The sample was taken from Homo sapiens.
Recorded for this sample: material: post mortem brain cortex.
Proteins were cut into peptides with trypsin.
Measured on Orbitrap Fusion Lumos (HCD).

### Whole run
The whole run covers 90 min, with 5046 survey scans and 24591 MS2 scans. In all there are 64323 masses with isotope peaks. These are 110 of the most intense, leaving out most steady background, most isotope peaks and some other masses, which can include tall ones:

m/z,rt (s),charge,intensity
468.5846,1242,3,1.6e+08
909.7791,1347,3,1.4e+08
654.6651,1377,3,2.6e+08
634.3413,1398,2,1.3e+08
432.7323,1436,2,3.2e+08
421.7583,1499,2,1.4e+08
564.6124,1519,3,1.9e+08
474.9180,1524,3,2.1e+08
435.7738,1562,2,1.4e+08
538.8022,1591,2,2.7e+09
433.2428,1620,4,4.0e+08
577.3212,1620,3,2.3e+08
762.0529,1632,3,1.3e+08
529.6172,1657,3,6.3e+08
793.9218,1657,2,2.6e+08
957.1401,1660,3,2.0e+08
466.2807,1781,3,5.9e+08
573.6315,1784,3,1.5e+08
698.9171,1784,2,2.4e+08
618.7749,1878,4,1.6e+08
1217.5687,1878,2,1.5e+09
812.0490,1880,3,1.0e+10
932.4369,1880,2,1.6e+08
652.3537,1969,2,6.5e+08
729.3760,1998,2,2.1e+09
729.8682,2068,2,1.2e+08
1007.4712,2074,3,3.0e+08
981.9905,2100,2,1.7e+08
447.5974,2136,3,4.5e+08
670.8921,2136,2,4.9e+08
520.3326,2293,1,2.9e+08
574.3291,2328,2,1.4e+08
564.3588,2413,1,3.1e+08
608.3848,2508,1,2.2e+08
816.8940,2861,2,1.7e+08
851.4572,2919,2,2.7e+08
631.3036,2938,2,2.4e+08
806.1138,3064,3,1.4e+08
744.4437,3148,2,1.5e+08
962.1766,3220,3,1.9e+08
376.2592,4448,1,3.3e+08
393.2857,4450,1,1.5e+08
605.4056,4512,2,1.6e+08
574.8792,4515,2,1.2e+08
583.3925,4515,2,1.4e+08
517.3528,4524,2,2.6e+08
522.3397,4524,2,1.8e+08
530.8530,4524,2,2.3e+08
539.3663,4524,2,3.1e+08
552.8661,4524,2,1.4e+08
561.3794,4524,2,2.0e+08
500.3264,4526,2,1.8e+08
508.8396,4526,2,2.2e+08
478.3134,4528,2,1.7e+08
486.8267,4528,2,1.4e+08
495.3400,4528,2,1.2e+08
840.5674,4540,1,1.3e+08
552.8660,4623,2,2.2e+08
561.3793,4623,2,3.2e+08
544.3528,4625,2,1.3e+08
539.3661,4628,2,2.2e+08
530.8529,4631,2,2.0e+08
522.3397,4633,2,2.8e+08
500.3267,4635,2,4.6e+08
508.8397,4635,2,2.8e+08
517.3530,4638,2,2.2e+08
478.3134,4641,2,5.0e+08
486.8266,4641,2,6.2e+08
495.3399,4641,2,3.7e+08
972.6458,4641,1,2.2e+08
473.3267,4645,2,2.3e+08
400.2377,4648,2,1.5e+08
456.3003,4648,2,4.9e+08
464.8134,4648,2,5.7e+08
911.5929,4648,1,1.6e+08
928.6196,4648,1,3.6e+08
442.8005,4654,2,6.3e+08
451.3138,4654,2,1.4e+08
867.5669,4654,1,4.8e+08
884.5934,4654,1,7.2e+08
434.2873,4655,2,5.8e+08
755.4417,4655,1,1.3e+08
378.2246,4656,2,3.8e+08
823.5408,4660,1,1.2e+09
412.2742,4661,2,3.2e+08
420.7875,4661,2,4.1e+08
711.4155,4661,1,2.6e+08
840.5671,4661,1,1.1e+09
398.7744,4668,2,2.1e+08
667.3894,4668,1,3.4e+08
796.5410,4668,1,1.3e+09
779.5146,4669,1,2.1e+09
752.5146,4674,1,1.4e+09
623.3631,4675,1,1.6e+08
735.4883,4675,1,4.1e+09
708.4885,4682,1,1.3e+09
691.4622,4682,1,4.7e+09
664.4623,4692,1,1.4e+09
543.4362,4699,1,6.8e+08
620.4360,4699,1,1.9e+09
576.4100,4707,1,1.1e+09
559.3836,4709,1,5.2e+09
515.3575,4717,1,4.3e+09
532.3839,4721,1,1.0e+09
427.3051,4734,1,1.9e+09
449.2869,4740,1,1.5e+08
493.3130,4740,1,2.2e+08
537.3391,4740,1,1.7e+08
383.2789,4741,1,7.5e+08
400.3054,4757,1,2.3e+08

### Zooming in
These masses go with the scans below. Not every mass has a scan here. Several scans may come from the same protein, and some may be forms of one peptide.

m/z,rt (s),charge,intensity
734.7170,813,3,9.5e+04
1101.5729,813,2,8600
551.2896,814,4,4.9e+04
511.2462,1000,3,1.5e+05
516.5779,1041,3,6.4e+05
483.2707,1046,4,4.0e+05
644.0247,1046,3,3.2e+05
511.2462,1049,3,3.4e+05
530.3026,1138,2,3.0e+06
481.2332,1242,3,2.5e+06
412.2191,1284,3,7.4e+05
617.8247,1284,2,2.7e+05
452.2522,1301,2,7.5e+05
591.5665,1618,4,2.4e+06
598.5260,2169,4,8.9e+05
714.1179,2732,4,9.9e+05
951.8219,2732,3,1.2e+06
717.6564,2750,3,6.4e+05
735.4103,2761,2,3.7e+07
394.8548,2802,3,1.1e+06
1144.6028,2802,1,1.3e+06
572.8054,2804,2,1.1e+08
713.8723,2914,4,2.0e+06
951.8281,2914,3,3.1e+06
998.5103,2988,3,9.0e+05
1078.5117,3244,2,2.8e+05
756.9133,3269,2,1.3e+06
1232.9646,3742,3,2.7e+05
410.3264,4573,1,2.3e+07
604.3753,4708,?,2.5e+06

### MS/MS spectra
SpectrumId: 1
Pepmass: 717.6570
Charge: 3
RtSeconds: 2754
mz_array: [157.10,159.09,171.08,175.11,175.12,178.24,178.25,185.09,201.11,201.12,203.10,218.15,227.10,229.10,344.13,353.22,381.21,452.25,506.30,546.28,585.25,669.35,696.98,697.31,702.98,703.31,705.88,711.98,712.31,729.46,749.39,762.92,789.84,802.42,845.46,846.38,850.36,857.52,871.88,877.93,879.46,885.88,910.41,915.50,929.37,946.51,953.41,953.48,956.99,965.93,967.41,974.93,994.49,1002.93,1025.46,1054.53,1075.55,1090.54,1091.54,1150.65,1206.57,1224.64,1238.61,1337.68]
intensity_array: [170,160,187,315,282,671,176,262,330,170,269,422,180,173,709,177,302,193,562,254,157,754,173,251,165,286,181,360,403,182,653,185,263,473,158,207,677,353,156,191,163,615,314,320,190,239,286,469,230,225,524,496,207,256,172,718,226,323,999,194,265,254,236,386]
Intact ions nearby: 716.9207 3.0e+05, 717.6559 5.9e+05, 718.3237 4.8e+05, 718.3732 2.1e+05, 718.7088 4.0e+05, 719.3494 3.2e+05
Top hit: TTEQLIEAVNNGDFEAYAK, carrying a calcium ion in place of two protons (+37.947 Da) at an undetermined site (prob. 40%)
Protein: Calcium/calmodulin-dependent protein kinase type II subunit beta (CAMK2B, Q13554), if the peptide is right
Identified fragments: 669.35 b6-NH3 | 974.93 y17(2+) | 218.15 y2 | 711.98 prec-NH3(3+) | 175.11 a2 | 910.41 y16(2+) | 381.21 y3 | 203.10 b2 | 789.84 y14(2+) | 185.09 b2-H2O | 965.93 y17-H2O(2+) | 846.38 y15(2+) | 452.25 y4 | 1025.46 y18(2+) | 201.12 y2-NH3

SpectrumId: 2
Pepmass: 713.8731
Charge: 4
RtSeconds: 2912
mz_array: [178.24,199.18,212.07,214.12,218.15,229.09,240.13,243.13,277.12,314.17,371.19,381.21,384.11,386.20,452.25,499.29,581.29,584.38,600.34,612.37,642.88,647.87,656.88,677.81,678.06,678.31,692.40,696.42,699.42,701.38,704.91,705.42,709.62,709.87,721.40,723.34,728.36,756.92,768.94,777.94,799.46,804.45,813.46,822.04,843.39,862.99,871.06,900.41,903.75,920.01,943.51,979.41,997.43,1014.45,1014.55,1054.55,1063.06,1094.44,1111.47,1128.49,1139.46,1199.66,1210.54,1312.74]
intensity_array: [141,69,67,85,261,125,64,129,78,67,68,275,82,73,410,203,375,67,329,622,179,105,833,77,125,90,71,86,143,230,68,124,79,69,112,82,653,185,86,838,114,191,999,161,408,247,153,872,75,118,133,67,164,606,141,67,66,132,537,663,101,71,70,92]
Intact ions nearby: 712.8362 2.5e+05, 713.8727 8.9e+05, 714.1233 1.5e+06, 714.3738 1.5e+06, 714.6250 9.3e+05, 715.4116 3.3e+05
Top hit: KQEIIKTTEQLIEAVNNGDFEAYAK (prob. 99%)
Protein: Calcium/calmodulin-dependent protein kinase type II subunit beta (CAMK2B, Q13554)
Identified fragments: 813.46 b14(2+) | 900.41 y8 | 777.94 b13(2+) | 656.88 b11(2+) | 1128.49 y10 | 728.36 y6 | 612.37 b5 | 1014.45 y9 | 1111.47 y10-NH3 | 452.25 y4 | 843.39 y7 | 581.29 y5 | 600.34 b10(2+) | 381.21 y3 | 218.15 y2 | 862.99 b15(2+) | 499.29 b4 | 804.45 b14-H2O(2+) | 997.43 y9-NH3 | 243.13 EI internal | 229.09 NN internal | 920.01 b16(2+) | 647.87 b11-H2O(2+) | 1312.74 b11 | 768.94 b13-H2O(2+) | 214.12 VN internal | 709.62 prec-NH3(4+) | 277.12 FE internal | 386.20 b3 | 1199.66 b10 | 1210.54 y11-NH3 | 709.87 prec-NH3(4+) M+1 | 371.19 QEI internal | 704.91 b12-NH3(2+) | 314.17 IEA internal | 1054.55 b19-NH3(2+) | 584.38 a5 | 1063.06 b19(2+) | 240.13 b2-NH3

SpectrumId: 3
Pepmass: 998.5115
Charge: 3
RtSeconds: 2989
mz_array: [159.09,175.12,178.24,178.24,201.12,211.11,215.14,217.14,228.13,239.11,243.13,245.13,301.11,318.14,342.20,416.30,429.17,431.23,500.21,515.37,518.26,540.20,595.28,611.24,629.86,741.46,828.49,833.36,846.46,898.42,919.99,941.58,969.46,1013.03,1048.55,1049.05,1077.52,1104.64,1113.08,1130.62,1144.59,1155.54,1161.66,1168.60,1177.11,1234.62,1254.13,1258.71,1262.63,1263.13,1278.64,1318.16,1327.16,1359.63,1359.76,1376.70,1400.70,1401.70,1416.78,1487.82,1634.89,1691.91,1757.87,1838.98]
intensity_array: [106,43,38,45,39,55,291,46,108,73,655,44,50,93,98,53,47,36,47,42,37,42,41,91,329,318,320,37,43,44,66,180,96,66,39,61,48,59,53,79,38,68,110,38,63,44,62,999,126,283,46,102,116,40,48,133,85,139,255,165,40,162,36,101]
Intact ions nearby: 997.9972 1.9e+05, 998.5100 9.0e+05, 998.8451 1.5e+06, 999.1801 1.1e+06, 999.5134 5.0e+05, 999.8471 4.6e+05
Top hit: IEVQGDQQAWFGFAGTPGYLSPEVLRK (prob. 99%)
Protein: Calcium/calmodulin-dependent protein kinase type II subunit beta (CAMK2B, Q13554) (or a close relative)
Identified fragments: 1258.71 y11 | 243.13 b2 | 629.86 y11(2+) | 828.49 y7 | 741.46 y6 | 215.14 a2 | 1263.13 y23(2+) M+1 | 1416.78 y13 | 941.58 y8 | 1487.82 y14 | 1691.91 y16 | 1262.63 y23(2+) | 1161.66 y10 | 228.13 VQ internal | 159.09 imm W | 1318.16 y24-NH3(2+) | 1838.98 y17 | 342.20 b3 | 969.46 b9 | 318.14 PGY internal | 1155.54 b10 | 919.99 y17(2+) | 1013.03 y18(2+) | 1254.13 y23-NH3(2+) | 1049.05 y19(2+) M+1 | 1104.64 y9 | 416.30 y3 | 301.11 QGD internal | 1359.76 y12 | 429.17 QGDQ internal | 898.42 b8 | 846.46 y16(2+) | 515.37 y4 | 1359.63 b12 | 1634.89 y15 | 201.12 LS internal | 1048.55 y19(2+) | 518.26 PGYLS internal | 431.23 PGYL internal

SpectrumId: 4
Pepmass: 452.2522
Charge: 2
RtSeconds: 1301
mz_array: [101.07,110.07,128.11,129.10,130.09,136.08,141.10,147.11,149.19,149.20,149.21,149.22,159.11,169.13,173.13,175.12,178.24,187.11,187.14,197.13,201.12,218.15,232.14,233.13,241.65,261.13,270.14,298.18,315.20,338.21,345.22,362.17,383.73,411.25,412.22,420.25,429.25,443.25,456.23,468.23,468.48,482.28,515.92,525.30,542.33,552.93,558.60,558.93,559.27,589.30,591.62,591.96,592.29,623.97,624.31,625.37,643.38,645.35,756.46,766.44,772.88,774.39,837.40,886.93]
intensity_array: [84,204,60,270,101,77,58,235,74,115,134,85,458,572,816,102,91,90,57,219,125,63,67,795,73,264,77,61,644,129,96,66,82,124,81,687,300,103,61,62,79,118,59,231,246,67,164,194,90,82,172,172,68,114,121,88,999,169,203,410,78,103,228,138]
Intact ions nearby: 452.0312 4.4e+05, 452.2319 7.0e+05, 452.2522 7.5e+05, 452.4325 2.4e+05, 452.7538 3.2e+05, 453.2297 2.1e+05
Top hit: M(+15.99)LTINPAK (prob. 99%)
Protein: Calcium/calmodulin-dependent protein kinase type II subunit beta (CAMK2B, Q13554) (or a close relative)
Identified fragments: 643.38 y6 | 233.13 a2 | 420.25 prec-CH4SO(2+) | 315.20 y3 | 429.25 y4 | 129.10 y1-H2O | 261.13 b2 | 542.33 y5 | 147.11 y1 | 525.30 y5-NH3 | 197.13 b2-CH4SO | 756.46 y7 | 201.12 y2-NH3 | 443.25 prec-H2O(2+) | 130.09 y1-NH3 | 625.37 y6-H2O | 589.30 b5 | 412.22 y4-NH3 | 362.17 b3 | 218.15 y2 | 298.18 y3-NH3
Looks chimeric with: TVSVPVEGRPHGEHEYHLGR/5 at m/z 452.03, with 175.12 y1 | 232.14 y2 | 345.22 y3 | 482.28 y4 | 645.35 y5 | 774.39 y6

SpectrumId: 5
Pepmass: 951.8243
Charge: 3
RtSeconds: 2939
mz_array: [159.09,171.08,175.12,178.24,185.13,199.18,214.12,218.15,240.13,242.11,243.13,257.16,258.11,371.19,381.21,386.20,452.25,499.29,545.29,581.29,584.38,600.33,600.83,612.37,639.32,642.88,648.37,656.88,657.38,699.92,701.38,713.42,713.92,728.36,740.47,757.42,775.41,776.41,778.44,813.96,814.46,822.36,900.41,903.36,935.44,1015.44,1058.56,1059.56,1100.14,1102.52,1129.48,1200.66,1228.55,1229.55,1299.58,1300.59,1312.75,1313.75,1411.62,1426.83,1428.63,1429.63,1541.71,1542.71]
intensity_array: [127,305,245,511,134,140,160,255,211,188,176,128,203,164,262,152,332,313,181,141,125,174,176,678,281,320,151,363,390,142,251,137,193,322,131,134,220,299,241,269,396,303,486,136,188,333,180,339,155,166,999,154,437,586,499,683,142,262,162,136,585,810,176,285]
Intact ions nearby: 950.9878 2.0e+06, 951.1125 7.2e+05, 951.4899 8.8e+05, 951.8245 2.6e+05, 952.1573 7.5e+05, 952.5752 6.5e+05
Compared with scan 2, this peptide measures about 0.99 Da heavier. The peaks in common include that scan's b11, b11(2+), y2, y3, y4, y5, y6 and y8. Shifted by that mass: that scan's y9 to 1015.44, y10 to 1129.48.
Top hit: KQEIIKTTEQLIEAVNN(+0.98)GDFEAYAK (prob. 99%)
Protein: Calcium/calmodulin-dependent protein kinase type II subunit beta (CAMK2B, Q13554)
Identified fragments: 1129.48 y10 | 1429.63 y13 M+1 | 1300.59 y12 M+1 | 612.37 b5 | 1229.55 y11 M+1 | 1428.63 y13 | 1299.58 y12 | 900.41 y8 | 1228.55 y11 | 657.38 b11(2+) M+1 | 656.88 b11(2+) | 1015.44 y9 | 452.25 y4 | 728.36 y6 | 499.29 b4 | 1542.71 y14 M+1 | 381.21 y3 | 218.15 y2 | 240.13 b2-NH3 | 258.11 QE internal | 713.92 b12(2+) M+1 | 243.13 EI internal | 600.83 b10(2+) M+1 | 1541.71 y14 | 600.33 b10(2+) | 371.19 QEI internal | 214.12 VN internal | 386.20 b3 | 1312.75 b11 | 581.29 y5 | 713.42 b12(2+) | 740.47 b6 | 257.16 b2 | 584.38 a5

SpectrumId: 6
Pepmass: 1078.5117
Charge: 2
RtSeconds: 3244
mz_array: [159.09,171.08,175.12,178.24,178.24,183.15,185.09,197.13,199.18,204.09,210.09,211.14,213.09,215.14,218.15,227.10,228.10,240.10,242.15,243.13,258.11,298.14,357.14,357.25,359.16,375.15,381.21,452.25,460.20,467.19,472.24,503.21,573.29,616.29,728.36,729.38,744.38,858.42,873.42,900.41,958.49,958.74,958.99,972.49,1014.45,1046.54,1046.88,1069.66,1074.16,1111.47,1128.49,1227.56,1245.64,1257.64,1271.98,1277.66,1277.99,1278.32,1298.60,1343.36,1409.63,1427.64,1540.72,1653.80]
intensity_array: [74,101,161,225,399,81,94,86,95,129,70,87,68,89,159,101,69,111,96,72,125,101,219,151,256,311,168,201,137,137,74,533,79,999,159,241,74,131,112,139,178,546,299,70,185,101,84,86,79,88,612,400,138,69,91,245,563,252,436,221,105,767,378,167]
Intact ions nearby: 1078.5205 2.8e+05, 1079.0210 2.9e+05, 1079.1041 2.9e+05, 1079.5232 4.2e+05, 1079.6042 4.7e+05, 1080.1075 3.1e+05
Relative to scan 2, the neutral mass is about 696.45 Da lighter. Shared peaks include that scan's y2, y3, y4, y6, y8, y9 and y10. Shifted by that mass: that scan's b10 to 503.21 (b4 here), b11 to 616.29 (b5 here).
Top hit: (+43.01)-TTEQLIEAVNNGDFEAYAK (prob. 90%)
Protein: Calcium/calmodulin-dependent protein kinase type II subunit beta (CAMK2B, Q13554)
Identified fragments: 616.29 b5 | 1427.64 y13 | 1128.49 y10 | 503.21 b4 | 1298.60 y12 | 1227.56 y11 | 1540.72 y14 | 375.15 b3 | 359.16 TEQ internal | 729.38 b6 | 357.14 b3-H2O | 452.25 y4 | 1014.45 y9 | 381.21 y3 | 1653.80 y15 | 218.15 y2 | 728.36 y6 | 900.41 y8 | 858.42 b7 | 258.11 EQ internal | 240.10 EQ-H2O internal | 1409.63 y13-H2O | 242.15 QL internal | 215.14 IE-CO internal | 1111.47 y10-NH3 | 472.24 TEQL internal | 243.13 IE internal | 228.10 b2-H2O

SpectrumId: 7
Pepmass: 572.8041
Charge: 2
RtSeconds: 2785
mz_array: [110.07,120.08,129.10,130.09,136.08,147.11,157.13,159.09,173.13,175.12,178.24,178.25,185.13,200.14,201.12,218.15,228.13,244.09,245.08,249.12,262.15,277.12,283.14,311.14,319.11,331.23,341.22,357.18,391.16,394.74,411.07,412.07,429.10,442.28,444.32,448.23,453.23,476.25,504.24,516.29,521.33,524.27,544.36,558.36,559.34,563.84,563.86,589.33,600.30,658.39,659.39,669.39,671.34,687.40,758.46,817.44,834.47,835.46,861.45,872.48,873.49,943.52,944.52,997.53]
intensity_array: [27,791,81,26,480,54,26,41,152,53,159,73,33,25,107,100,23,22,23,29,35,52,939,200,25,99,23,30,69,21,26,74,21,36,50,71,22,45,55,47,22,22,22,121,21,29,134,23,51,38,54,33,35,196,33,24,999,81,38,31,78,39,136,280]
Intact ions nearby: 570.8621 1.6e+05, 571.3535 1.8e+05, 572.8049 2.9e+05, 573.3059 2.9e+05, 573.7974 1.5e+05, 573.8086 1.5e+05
Top hit: FYFENLLAK (prob. 99%)
Protein: Calcium/calmodulin-dependent protein kinase type II subunit beta (CAMK2B, Q13554)
Identified fragments: 834.47 y7 | 283.14 a2 | 120.08 imm F | 136.08 imm Y | 997.53 y8 | 311.14 b2 | 687.40 y6 | 558.36 y5 | 201.12 y2-NH3 | 218.15 y2 | 331.23 y3 | 129.10 y1-H2O | 391.16 FEN internal | 504.24 FENL internal | 147.11 y1 | 277.12 FE internal | 444.32 y4 | 185.13 LA internal | 669.39 y6-H2O | 357.18 ENL internal | 249.12 FE-CO internal | 157.13 LA-CO internal | 130.09 y1-NH3 | 200.14 y2-H2O | 817.44 y7-NH3 | 341.22 NLL internal | 228.13 NL internal | 244.09 EN internal

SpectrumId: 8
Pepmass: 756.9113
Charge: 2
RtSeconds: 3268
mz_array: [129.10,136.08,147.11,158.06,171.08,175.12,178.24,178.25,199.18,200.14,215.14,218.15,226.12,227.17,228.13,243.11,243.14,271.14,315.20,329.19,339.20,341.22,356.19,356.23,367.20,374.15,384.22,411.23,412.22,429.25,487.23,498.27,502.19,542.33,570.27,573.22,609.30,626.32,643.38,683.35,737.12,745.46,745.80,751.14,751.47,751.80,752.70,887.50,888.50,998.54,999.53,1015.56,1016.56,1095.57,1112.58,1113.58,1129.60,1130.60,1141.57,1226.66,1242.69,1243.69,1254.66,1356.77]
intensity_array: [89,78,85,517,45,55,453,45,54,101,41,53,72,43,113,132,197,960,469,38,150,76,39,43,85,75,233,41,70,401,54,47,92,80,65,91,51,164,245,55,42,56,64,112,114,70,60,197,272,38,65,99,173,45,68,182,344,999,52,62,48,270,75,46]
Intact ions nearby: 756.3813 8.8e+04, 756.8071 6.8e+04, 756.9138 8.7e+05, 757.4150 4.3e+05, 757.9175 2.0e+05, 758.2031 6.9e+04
Relative to scan 4, the neutral mass is about 609.32 Da heavier. Shared peaks include that scan's y1, y2, y3, y4, y5 and y6.
Top hit: (+43.01)-NLINQMLTINPAK (prob. 90%)
Protein: Calcium/calmodulin-dependent protein kinase type II subunit beta (CAMK2B, Q13554) (or a close relative)
Identified fragments: 271.14 b2 | 158.06 b1 | 315.20 y3 | 429.25 y4 | 1129.60 y10 | 643.38 y6 | 384.22 b3 | 887.50 y8 | 243.14 a2 | 626.32 b5 | 243.11 NQ internal | 228.13 IN internal | 200.14 y2-H2O | 1015.56 y9 | 129.10 y1-H2O | 367.20 b3-NH3 | 147.11 y1 | 542.33 y5 | 341.22 LIN internal | 374.15 NQM internal | 412.22 y4-NH3 | 1112.58 y10-NH3 | 487.23 INQM internal | 199.18 LI-CO internal | 218.15 y2 | 609.30 b5-NH3 | 1242.69 y11 | 498.27 b4 | 356.23 a3 | 227.17 LI internal | 215.14 LT internal | 411.23 y4-H2O | 356.19 INQ internal | 998.54 y9-NH3

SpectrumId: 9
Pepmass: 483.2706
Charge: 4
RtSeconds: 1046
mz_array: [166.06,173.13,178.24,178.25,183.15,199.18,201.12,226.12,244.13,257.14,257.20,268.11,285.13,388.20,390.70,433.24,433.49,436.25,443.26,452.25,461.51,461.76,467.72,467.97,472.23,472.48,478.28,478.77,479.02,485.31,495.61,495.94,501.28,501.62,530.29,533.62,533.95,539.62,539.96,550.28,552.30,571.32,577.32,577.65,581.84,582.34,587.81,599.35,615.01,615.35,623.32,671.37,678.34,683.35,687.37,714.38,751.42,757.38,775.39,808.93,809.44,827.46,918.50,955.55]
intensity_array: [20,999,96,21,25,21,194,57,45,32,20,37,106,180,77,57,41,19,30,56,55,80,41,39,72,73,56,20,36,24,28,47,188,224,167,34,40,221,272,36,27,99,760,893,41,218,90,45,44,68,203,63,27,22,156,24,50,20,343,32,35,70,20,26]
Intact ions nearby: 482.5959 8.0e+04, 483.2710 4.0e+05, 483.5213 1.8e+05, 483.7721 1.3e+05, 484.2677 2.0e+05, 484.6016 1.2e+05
Top hit: SLLN(+0.98)KKADGVKPQTNSTK (prob. 98%)
Protein: Calcium/calmodulin-dependent protein kinase type II subunit beta (CAMK2B, Q13554)
Identified fragments: 173.13 a2 | 577.65 y16(3+) M+1 | 577.32 y16(3+) | 775.39 y7 | 539.96 y15(3+) M+1 | 501.62 y14(3+) M+1 | 539.62 y15(3+) | 623.32 y12(2+) | 201.12 b2 | 501.28 y14(3+) | 388.20 y7(2+) | 530.29 y10(2+) | 687.37 y13(2+) | 587.81 y11(2+) | 461.76 y17(4+) M+1 | 615.35 y17(3+) M+1 | 433.24 y16(4+) | 226.12 PQ internal | 452.25 y8(2+) | 461.51 y17(4+) | 751.42 y14(2+) | 244.13 N(+0.98)K internal | 615.01 y17(3+) | 433.49 y16(4+) M+1 | 550.28 y5 | 479.02 prec-NH3(4+) | 809.44 y15(2+) M+1 | 808.93 y15(2+) | 443.26 N(+0.98)KKA internal | 678.34 y6 | 485.31 LN(+0.98)KK internal | 257.20 KK internal | 478.77 prec-H2O(4+) | 757.38 y7-H2O | 436.25 b8(2+)

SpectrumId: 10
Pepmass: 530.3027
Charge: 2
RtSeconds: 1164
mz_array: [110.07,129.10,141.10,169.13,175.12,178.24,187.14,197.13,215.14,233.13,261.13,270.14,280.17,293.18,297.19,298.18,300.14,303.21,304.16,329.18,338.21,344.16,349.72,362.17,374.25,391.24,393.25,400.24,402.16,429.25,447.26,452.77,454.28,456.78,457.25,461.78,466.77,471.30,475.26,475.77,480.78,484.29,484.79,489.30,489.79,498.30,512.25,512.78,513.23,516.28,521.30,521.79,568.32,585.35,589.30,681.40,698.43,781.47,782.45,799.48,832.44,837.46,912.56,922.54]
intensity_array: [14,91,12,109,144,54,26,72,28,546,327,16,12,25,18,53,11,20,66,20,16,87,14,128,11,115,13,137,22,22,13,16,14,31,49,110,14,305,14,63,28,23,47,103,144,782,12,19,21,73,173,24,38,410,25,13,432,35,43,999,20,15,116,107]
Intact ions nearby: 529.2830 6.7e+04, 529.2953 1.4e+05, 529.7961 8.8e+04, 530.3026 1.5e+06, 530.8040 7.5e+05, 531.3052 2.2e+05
Against scan 4, this peptide measures about 156.10 Da heavier. The peaks in common include scan 4's b2, b3 and b5. Shifted by that mass: scan 4's y1 to 303.21 (y2 here), y2 to 374.25 (y3 here), y3 to 471.30 (y4 here), y4 to 585.35 (y5 here), y5 to 698.43 (y6 here).
Top hit: M(+15.99)LTINPAKR (prob. 99%)
Protein: Calcium/calmodulin-dependent protein kinase type II subunit beta (CAMK2B, Q13554) (or a close relative)
Identified fragments: 799.48 y7 | 498.30 prec-CH4SO(2+) | 233.13 a2 | 698.43 y6 | 585.35 y5 | 261.13 b2 | 471.30 y4 | 521.30 prec-H2O(2+) | 175.12 y1 | 400.24 y7(2+) | 362.17 b3 | 912.56 y8 | 391.24 y7-H2O(2+) | 344.16 b3-H2O | 197.13 b2-CH4SO | 298.18 b3-CH4SO | 457.25 b4-H2O | 782.45 y7-NH3 | 568.32 y5-NH3 | 781.47 y7-H2O | 456.78 y8(2+) | 215.14 LT internal | 187.14 LT-CO internal | 293.18 y5(2+) | 589.30 b5 | 521.79 prec-NH3(2+) | 303.21 y2 | 329.18 TIN internal | 297.19 PAK internal | 475.26 b4 | 454.28 y4-NH3 | 349.72 y6(2+) | 681.40 y6-NH3 | 447.26 a4 | 374.25 y3

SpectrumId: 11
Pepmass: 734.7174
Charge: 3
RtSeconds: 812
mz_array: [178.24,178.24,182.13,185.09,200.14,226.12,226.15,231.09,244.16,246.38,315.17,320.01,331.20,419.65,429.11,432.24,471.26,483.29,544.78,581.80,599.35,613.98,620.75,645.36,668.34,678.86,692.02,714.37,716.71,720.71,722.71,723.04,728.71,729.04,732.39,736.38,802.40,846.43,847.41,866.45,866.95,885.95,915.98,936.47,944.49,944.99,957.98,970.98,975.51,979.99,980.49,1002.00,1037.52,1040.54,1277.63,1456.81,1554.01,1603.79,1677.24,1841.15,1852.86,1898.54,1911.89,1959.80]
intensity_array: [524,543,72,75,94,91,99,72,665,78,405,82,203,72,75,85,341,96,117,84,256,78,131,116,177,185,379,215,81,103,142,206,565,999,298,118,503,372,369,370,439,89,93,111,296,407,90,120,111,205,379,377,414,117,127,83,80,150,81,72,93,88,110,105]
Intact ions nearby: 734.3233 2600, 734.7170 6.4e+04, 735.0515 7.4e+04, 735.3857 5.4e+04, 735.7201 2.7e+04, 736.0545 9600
Top hit: KADGVKPQTN(+0.98)STKNSAAATSPK (prob. 90%) or KADGVKPQTNSTKN(+0.98)SAAATSPK (prob. 5%)
Protein: Calcium/calmodulin-dependent protein kinase type II subunit beta (CAMK2B, Q13554)
Identified fragments for the leading candidate: 729.04 prec-NH3(3+) | 244.16 y2 | 728.71 prec-H2O(3+) | 802.40 y16(2+) | 866.95 y17(2+) M+1 | 1037.52 y21(2+) | 944.99 y19(2+) M+1 | 315.17 b3 | 980.49 b20(2+) M+1 | 692.02 y21(3+) | 1002.00 y20(2+) | 846.43 y9 | 866.45 y17(2+) | 471.26 b5 | 732.39 y8 | 944.49 y19(2+) | 599.35 b6 | 714.37 y8-H2O | 979.99 b20(2+) | 331.20 y3 | 678.86 b13(2+) | 668.34 y20(3+) | 1603.79 y16 | 1277.63 y13 | 970.98 b20-H2O(2+) | 1040.54 b10 | 645.36 y7 | 936.47 b19(2+) | 226.15 y2-H2O | 200.14 b2 | 915.98 y18(2+) | 226.12 PQ internal | 885.95 b18(2+) | 432.24 y4 | 581.80 y12(2+) | 185.09 SP internal | 182.13 b2-H2O

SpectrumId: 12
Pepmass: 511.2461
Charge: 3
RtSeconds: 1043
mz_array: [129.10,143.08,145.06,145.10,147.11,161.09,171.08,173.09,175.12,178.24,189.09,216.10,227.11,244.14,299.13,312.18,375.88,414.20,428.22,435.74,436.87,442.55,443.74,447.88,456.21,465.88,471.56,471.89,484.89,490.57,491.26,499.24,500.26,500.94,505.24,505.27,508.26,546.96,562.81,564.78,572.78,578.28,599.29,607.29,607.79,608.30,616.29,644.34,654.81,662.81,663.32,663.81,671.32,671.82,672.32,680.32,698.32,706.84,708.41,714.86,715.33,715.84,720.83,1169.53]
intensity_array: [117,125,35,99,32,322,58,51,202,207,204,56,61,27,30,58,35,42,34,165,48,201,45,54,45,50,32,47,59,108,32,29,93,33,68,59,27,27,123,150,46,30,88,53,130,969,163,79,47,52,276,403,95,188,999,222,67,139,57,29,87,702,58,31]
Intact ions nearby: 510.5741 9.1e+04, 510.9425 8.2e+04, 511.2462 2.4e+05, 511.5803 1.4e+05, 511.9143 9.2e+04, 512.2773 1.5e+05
Top hit: TSQSEETRVW(+15.99)HR (prob. 70%)
Protein: Calcium/calmodulin-dependent protein kinase type II subunit beta (CAMK2B, Q13554) (or a close relative), if the peptide is right
Identified fragments: 672.32 y10(2+) | 608.30 y9(2+) | 715.84 y11(2+) | 663.81 y10-NH3(2+) | 161.09 a2 | 663.32 y10-H2O(2+) | 189.09 b2 | 175.12 y1 | 435.74 y6(2+) | 564.78 y8(2+) | 706.84 y11-H2O(2+) | 500.26 y7(2+) | 599.29 y9-H2O(2+) | 505.24 prec-H2O(3+) | 312.18 y2 | 171.08 b2-H2O | 216.10 SQ internal | 491.26 y7-H2O(2+) | 299.13 b3-H2O

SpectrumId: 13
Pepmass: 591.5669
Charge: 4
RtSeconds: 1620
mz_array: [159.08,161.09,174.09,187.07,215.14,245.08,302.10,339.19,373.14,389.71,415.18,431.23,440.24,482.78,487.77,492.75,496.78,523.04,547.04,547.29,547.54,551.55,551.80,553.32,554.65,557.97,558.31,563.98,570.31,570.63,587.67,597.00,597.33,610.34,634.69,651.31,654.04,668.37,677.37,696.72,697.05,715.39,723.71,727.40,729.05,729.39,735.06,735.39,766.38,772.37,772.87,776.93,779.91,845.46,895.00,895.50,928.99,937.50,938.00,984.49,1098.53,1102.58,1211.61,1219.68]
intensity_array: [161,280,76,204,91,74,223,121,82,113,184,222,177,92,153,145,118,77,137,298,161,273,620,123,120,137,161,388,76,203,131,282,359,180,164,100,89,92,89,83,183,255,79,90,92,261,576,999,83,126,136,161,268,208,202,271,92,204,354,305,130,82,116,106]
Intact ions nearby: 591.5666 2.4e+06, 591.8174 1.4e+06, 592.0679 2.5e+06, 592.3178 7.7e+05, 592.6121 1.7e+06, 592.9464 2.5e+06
Top hit: NSKPIHTTILNPHVHVIGEDAA (prob. 99%)
Protein: Calcium/calmodulin-dependent protein kinase type II subunit beta (CAMK2B, Q13554) (or a close relative)
Identified fragments: 735.39 b20(3+) M+1 | 735.06 b20(3+) | 563.98 b15(3+) | 597.33 b16(3+) M+1 | 597.00 b16(3+) | 161.09 y2 | 895.50 b16(2+) M+1 | 302.10 GED internal | 431.23 b8-H2O(2+) | 845.46 b15(2+) | 895.00 b16(2+) | 415.18 IGED internal | 697.05 b19(3+) M+1 | 610.34 b11(2+) | 440.24 b8(2+) | 634.69 b17(3+) | 776.93 b14(2+) | 487.77 b9-H2O(2+) | 553.32 b10(2+) | 339.19 b6(2+) | 496.78 b9(2+) | 389.71 b7(2+) | 1219.68 b11 | 727.40 b13(2+) | 677.37 b6 | 696.72 b19(3+) | 373.14 GEDA internal | 174.09 a2 | 570.31 PHVHV internal

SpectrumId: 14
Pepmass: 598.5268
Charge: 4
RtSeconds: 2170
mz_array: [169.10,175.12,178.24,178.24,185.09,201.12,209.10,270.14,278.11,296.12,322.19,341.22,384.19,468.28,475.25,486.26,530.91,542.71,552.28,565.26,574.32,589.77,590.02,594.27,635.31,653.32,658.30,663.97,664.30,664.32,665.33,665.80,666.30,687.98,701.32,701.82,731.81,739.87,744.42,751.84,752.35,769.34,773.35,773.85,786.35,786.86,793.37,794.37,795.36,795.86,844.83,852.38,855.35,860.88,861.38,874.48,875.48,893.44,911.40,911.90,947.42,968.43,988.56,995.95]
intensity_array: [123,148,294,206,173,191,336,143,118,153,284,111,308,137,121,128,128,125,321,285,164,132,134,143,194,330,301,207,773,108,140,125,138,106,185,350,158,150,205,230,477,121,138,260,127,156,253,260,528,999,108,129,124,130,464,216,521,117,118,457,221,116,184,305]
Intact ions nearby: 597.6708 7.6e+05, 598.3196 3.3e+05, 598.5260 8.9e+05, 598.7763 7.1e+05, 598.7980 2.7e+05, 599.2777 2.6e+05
Top hit: unassigned

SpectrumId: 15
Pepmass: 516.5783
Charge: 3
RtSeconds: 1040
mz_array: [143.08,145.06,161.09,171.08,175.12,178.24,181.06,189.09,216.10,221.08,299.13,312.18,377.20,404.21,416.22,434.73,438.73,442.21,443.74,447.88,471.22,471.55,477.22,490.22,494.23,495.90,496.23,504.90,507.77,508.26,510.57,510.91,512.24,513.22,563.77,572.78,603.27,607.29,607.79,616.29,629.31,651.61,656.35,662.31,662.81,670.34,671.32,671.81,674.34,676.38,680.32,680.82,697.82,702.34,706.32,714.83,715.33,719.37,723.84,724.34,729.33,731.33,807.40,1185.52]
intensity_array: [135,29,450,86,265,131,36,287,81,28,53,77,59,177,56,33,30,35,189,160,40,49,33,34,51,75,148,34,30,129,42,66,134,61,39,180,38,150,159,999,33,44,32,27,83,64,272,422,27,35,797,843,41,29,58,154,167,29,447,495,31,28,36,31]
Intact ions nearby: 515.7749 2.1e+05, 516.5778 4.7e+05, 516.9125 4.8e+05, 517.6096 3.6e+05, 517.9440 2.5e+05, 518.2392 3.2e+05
Top hit: TSQSEETRVW(+31.99)HR (prob. 90%)
Protein: Calcium/calmodulin-dependent protein kinase type II subunit beta (CAMK2B, Q13554) (or a close relative)
Identified fragments: 616.29 y9(2+) | 680.82 y10(2+) M+1 | 680.32 y10(2+) | 724.34 y11(2+) M+1 | 161.09 a2 | 723.84 y11(2+) | 671.81 y10-NH3(2+) | 189.09 b2 | 671.32 y10-H2O(2+) | 175.12 y1 | 443.74 y6(2+) | 572.78 y8(2+) | 715.33 y11-H2O(2+) M+1 | 607.79 y9-H2O(2+) M+1 | 714.83 y11-H2O(2+) | 607.29 y9-H2O(2+) | 512.24 y3-H2O | 508.26 y7(2+) | 171.08 b2-H2O | 216.10 SQ internal | 312.18 y2 | 510.91 prec-NH3(3+) | 513.22 y3-NH3 | 299.13 b3-H2O | 510.57 prec-H2O(3+) | 563.77 y8-H2O(2+) | 434.73 y6-H2O(2+) | 629.31 y4

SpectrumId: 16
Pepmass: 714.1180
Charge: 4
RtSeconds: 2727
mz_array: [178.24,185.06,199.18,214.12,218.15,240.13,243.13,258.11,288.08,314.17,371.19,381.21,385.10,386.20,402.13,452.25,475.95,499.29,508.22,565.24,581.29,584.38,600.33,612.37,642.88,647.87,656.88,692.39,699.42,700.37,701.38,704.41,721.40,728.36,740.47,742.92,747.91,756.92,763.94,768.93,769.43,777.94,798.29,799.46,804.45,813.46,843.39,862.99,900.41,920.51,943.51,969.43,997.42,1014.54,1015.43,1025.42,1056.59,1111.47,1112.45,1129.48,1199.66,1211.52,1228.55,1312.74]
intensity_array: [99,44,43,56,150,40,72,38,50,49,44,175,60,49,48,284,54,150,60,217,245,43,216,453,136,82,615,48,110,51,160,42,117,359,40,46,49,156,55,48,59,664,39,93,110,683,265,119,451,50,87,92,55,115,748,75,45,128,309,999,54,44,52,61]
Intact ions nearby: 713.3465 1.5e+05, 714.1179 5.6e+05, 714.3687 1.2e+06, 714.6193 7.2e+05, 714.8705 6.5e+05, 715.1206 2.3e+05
Same neutral mass as scan 5, at another charge, but 4 min earlier. The peaks in common include scan 5's y3, y4, y5, y6, y8, y9, y10 and y11.
Top hit: KQEIIKTTEQLIEAVNN(+0.98)GDFEAYAK (prob. 98%)
Protein: Calcium/calmodulin-dependent protein kinase type II subunit beta (CAMK2B, Q13554)
Identified fragments: 1129.48 y10 | 1015.43 y9 | 813.46 b14(2+) | 777.94 b13(2+) | 656.88 b11(2+) | 612.37 b5 | 900.41 y8 | 728.36 y6 | 1112.45 y10-NH3 | 452.25 y4 | 843.39 y7 | 581.29 y5 | 565.24 y10(2+) | 600.33 b10(2+) | 381.21 y3 | 499.29 b4 | 218.15 y2 | 1111.47 y10-H2O | 862.99 b15(2+) | 804.45 b14-H2O(2+) | 647.87 b11-H2O(2+) | 243.13 EI internal | 1312.74 b11 | 508.22 y9(2+) | 769.43 b13-NH3(2+) | 214.12 VN internal | 997.42 y9-H2O | 1199.66 b10 | 475.95 b12(3+) | 1228.55 y11 | 288.08 N(+0.98)GD internal | 386.20 b3 | 314.17 IEA internal | 402.13 NN(+0.98)GD internal | 768.93 b13-H2O(2+) | 1211.52 y11-NH3 | 371.19 QEI internal | 584.38 a5 | 704.41 b12-H2O(2+) | 740.47 b6 | 240.13 b2-NH3 | 258.11 QE internal

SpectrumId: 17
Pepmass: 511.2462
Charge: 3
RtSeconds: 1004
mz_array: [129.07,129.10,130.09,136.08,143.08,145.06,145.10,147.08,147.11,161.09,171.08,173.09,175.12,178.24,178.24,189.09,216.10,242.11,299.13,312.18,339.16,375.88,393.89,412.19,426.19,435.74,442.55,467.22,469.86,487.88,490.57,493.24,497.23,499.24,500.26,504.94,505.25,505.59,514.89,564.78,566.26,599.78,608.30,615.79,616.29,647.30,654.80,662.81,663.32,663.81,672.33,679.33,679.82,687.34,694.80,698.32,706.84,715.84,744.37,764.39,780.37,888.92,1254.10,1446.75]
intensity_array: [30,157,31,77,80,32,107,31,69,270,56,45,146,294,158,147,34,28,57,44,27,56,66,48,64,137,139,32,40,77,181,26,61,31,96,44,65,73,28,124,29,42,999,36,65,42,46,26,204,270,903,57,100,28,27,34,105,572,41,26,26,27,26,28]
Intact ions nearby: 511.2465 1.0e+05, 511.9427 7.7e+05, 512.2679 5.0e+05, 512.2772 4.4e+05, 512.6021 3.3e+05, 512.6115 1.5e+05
Against scan 15, this peptide measures about 16.00 Da lighter. The peaks in common include that scan's b2, y1 and y2. Shifted by that mass, divided by the ion's charge: scan 15's y6(2+) to 435.74, y7(2+) to 500.26, y8(2+) to 564.78, y9(2+) to 608.30, y10(2+) to 672.33.
Top hit: TSQSEETRVW(+15.99)HR (prob. 75%)
Protein: Calcium/calmodulin-dependent protein kinase type II subunit beta (CAMK2B, Q13554) (or a close relative), if the peptide is right
Identified fragments: 608.30 y9(2+) | 672.33 y10(2+) | 715.84 y11(2+) | 663.81 y10-NH3(2+) | 161.09 a2 | 663.32 y10-H2O(2+) | 189.09 b2 | 175.12 y1 | 435.74 y6(2+) | 564.78 y8(2+) | 706.84 y11-H2O(2+) | 500.26 y7(2+) | 497.23 y3-NH3 | 299.13 b3-H2O | 171.08 b2-H2O | 312.18 y2 | 599.78 y9-NH3(2+) | 216.10 SQ internal

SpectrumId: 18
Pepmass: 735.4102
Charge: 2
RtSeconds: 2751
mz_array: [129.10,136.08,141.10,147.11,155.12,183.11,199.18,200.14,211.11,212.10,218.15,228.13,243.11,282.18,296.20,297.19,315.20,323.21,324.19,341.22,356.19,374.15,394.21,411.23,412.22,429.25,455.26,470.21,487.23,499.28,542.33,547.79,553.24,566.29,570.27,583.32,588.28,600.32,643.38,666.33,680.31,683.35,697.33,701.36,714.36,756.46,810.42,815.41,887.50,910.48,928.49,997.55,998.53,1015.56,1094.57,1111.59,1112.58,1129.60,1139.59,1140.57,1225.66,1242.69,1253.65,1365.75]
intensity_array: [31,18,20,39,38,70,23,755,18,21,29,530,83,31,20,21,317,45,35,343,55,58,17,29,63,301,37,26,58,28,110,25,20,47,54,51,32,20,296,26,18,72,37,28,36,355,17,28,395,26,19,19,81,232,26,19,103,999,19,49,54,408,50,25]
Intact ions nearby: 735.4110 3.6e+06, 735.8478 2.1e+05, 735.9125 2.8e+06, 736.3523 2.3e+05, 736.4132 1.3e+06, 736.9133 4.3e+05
Against scan 8, this peptide measures about 43.00 Da lighter. Recurring here: scan 8's y3, y4, y5, y6, y8, y9, y10 and y11. Moved by the same mass: that scan's b2 to 228.13, b3 to 341.22, b4 to 455.26, b5 to 583.32.
Top hit: NLINQMLTINPAK (prob. 99%)
Protein: Calcium/calmodulin-dependent protein kinase type II subunit beta (CAMK2B, Q13554) (or a close relative)
Identified fragments: 1129.60 y10 | 200.14 a2 | 228.13 b2 | 1242.69 y11 | 887.50 y8 | 756.46 y7 | 341.22 b3 | 315.20 y3 | 429.25 y4 | 643.38 y6 | 1015.56 y9 | 542.33 y5 | 1112.58 y10-NH3 | 243.11 NQ internal | 998.53 y9-NH3 | 412.22 y4-NH3 | 374.15 NQM internal | 487.23 INQM internal | 356.19 INQ internal | 1225.66 y11-NH3 | 583.32 b5 | 566.29 b5-NH3 | 323.21 b3-H2O | 147.11 y1 | 455.26 b4 | 697.33 b6-NH3 | 714.36 b6 | 324.19 b3-NH3 | 129.10 y1-H2O | 218.15 y2 | 411.23 y4-H2O | 499.28 y9-H2O(2+) | 910.48 b8-H2O | 297.19 y3-H2O | 212.10 NP internal | 997.55 y9-H2O | 928.49 b8 | 1111.59 y10-H2O | 211.11 b2-NH3 | 810.42 b7-NH3

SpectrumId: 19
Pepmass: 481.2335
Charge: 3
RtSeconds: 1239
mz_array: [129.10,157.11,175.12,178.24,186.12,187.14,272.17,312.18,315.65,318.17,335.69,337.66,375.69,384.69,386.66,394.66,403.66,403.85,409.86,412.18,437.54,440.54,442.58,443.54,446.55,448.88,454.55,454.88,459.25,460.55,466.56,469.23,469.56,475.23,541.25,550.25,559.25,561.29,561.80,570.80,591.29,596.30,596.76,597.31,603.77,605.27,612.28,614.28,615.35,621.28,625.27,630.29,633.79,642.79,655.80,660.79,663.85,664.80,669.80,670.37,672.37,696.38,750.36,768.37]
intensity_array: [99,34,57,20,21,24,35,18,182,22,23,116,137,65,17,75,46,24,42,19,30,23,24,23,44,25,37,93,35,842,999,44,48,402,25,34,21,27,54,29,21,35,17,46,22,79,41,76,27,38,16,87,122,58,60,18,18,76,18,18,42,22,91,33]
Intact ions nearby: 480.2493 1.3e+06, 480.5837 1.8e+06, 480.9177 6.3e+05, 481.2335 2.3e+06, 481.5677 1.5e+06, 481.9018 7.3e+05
Top hit: LTQYIDGQGRPR + a calcium ion in place of two protons (+37.947 Da) (site open) (prob. 75%)
Protein: Calcium/calmodulin-dependent protein kinase type II subunit beta (CAMK2B, Q13554) (or a close relative), if the peptide is right
Identified fragments: 475.23 prec-H2O(3+) | 605.27 y10-H2O(2+) | 614.28 y10(2+) | 664.80 y11(2+) | 655.80 y11-H2O(2+) | 175.12 y1 | 403.66 y7-NH3(2+) | 409.86 y10(3+) | 272.17 y2 | 157.11 y1-H2O | 550.25 y9(2+) | 541.25 y9-H2O(2+) | 187.14 a2 | 335.69 y6(2+) | 443.54 y11(3+) | 412.18 y7(2+) | 670.37 y6

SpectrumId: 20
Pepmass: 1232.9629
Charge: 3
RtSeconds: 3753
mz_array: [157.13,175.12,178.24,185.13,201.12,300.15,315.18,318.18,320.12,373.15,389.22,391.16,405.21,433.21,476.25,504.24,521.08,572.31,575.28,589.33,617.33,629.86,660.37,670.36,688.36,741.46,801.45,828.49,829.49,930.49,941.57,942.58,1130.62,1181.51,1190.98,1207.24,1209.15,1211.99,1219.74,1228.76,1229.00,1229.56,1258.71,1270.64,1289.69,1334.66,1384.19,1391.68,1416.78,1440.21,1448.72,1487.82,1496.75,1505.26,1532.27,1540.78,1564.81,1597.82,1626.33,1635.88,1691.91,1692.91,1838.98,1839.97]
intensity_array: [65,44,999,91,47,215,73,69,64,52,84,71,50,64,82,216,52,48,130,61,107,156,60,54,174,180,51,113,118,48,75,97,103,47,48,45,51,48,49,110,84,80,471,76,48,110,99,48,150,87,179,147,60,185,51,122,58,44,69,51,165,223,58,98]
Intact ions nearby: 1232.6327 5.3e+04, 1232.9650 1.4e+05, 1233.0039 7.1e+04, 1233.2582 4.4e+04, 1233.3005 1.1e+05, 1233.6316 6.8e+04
Relative to scan 3, the neutral mass is about 703.35 Da heavier. Recurring here: scan 3's y7, y8, y11, y11(2+), y13, y14, y16 and y17.
Top hit: LADFGLAIEVQGDQQAW(+15.99)FGFAGTPGYLSPEVLRK (prob. 65%)
Protein: Calcium/calmodulin-dependent protein kinase type II subunit beta (CAMK2B, Q13554) (or a close relative), if the peptide is right
Identified fragments: 1258.71 y11 | 1692.91 y16 M+1 | 504.24 b5 | 300.15 b3 | 1505.26 y27(2+) | 741.46 y6 | 1448.72 y26(2+) | 688.36 b7 | 1691.91 y16 | 629.86 y11(2+) | 1416.78 y13 | 1487.82 y14 | 1540.78 y28(2+) | 829.49 y7 M+1 | 828.49 y7 | 1334.66 y24(2+) | 617.33 b6 | 1384.19 y25(2+) | 1839.97 y17 M+1 | 185.13 b2 | 1440.21 y26-NH3(2+) | 389.22 FGLA internal | 476.25 a5 | 941.57 y8 | 391.16 ADFG internal | 318.18 FGL internal | 157.13 a2 | 320.12 DFG internal | 433.21 DFGL internal | 589.33 a6 | 660.37 a7 | 1496.75 y27-NH3(2+) | 1838.98 y17 | 670.36 b7-H2O | 801.45 b8 | 1532.27 y28-NH3(2+) | 930.49 b9 | 201.12 LS internal

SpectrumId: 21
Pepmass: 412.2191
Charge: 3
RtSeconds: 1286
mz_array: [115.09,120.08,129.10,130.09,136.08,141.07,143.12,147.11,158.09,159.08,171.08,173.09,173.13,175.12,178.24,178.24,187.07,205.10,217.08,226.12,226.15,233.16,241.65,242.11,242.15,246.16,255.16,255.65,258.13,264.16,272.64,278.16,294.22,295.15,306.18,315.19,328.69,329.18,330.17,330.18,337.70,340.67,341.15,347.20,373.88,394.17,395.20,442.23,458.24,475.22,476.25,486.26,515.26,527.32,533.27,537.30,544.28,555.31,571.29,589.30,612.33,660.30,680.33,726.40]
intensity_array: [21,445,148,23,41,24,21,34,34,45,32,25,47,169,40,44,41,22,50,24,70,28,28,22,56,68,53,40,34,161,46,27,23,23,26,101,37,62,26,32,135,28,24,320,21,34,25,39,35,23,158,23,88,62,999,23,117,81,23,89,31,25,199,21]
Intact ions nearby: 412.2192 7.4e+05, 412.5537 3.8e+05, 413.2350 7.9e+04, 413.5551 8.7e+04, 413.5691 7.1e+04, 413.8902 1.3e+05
Top hit: KESPLLNDYR (prob. 90%)
Protein: Retrotransposon Gag-like protein 8C (RTL8C, A6ZKI3) (or a close relative)
Identified fragments: 680.33 y5 | 175.12 y1 | 555.31 b5 | 527.32 a5 | 136.08 imm Y | 442.23 b4 | 158.09 y1-NH3 | 340.67 y5(2+) | 278.16 b5(2+) | 173.09 b3(2+) | 537.30 b5-H2O

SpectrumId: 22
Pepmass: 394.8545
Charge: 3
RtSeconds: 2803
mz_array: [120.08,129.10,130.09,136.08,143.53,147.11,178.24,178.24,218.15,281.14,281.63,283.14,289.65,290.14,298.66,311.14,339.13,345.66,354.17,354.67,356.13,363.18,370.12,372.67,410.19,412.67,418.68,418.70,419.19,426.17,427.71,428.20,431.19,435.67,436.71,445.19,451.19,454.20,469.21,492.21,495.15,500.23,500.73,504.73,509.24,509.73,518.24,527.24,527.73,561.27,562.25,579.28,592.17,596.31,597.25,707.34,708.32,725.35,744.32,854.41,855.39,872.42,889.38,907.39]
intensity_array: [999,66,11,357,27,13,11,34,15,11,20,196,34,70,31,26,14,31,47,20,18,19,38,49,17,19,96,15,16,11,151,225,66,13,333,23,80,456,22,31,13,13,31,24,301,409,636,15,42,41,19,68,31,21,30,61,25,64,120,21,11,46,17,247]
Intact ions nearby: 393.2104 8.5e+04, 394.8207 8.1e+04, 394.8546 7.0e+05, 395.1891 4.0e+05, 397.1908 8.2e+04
Top hit: no peptide assigned

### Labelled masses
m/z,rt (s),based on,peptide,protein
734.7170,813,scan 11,KADGVKPQTN(+0.98)STKNSAAATSPK (site uncertain),CAMK2B
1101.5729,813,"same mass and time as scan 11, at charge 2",KADGVKPQTN(+0.98)STKNSAAATSPK (site uncertain),CAMK2B
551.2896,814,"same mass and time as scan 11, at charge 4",KADGVKPQTN(+0.98)STKNSAAATSPK (site uncertain),CAMK2B
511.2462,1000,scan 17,TSQSEETRVW(+15.99)HR (uncertain),"CAMK2B (or a close relative), if the peptide is right"
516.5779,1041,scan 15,TSQSEETRVW(+31.99)HR,CAMK2B (or a close relative)
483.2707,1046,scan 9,SLLN(+0.98)KKADGVKPQTNSTK,CAMK2B
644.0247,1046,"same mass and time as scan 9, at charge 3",SLLN(+0.98)KKADGVKPQTNSTK,CAMK2B
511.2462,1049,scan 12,TSQSEETRVW(+15.99)HR (uncertain),"CAMK2B (or a close relative), if the peptide is right"
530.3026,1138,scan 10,M(+15.99)LTINPAKR,CAMK2B (or a close relative)
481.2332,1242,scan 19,LTQYIDGQGRPR with a calcium ion in place of two protons (+37.947 Da) (unlocalised) (uncertain),"CAMK2B (or a close relative), if the peptide is right"
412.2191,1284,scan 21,KESPLLNDYR,RTL8C (or a close relative)
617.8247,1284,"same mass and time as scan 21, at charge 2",KESPLLNDYR,RTL8C (or a close relative)
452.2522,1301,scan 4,M(+15.99)LTINPAK,CAMK2B (or a close relative)
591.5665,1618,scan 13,NSKPIHTTILNPHVHVIGEDAA,CAMK2B (or a close relative)
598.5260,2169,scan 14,unlabelled,-
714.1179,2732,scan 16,KQEIIKTTEQLIEAVNN(+0.98)GDFEAYAK,CAMK2B
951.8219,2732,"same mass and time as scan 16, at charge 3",KQEIIKTTEQLIEAVNN(+0.98)GDFEAYAK,CAMK2B
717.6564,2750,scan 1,"TTEQLIEAVNNGDFEAYAK and a calcium ion in place of two protons (+37.947 Da), position not fixed by the fragments (only a guess)","CAMK2B, if the peptide is right"
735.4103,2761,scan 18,NLINQMLTINPAK,CAMK2B (or a close relative)
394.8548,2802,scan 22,unlabelled,-
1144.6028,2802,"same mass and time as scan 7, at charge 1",FYFENLLAK,CAMK2B
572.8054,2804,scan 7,FYFENLLAK,CAMK2B
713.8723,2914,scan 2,KQEIIKTTEQLIEAVNNGDFEAYAK,CAMK2B
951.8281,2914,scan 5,KQEIIKTTEQLIEAVNN(+0.98)GDFEAYAK,CAMK2B
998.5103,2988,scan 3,IEVQGDQQAWFGFAGTPGYLSPEVLRK,CAMK2B (or a close relative)
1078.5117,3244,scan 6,(+43.01)-TTEQLIEAVNNGDFEAYAK,CAMK2B
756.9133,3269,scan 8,(+43.01)-NLINQMLTINPAK,CAMK2B (or a close relative)
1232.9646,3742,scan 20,LADFGLAIEVQGDQQAW(+15.99)FGFAGTPGYLSPEVLRK (uncertain),"CAMK2B (or a close relative), if the peptide is right"
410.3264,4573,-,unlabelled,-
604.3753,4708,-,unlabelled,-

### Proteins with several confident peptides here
- Scans 2, 3, 4, 5, 6, 7, 8, 9, 10, 11, 13, 15, 16 and 18: 11 peptides of Calcium/calmodulin-dependent protein kinase type II subunit beta (CAMK2B, Q13554). These scans cover residues 162-188, 247-260, 343-369, 535-559, 585-615 and 634-645 of its 666 residues. 6 of the peptides could also come from a close relative. Scans 1, 12, 17, 19 and 20 may belong here too.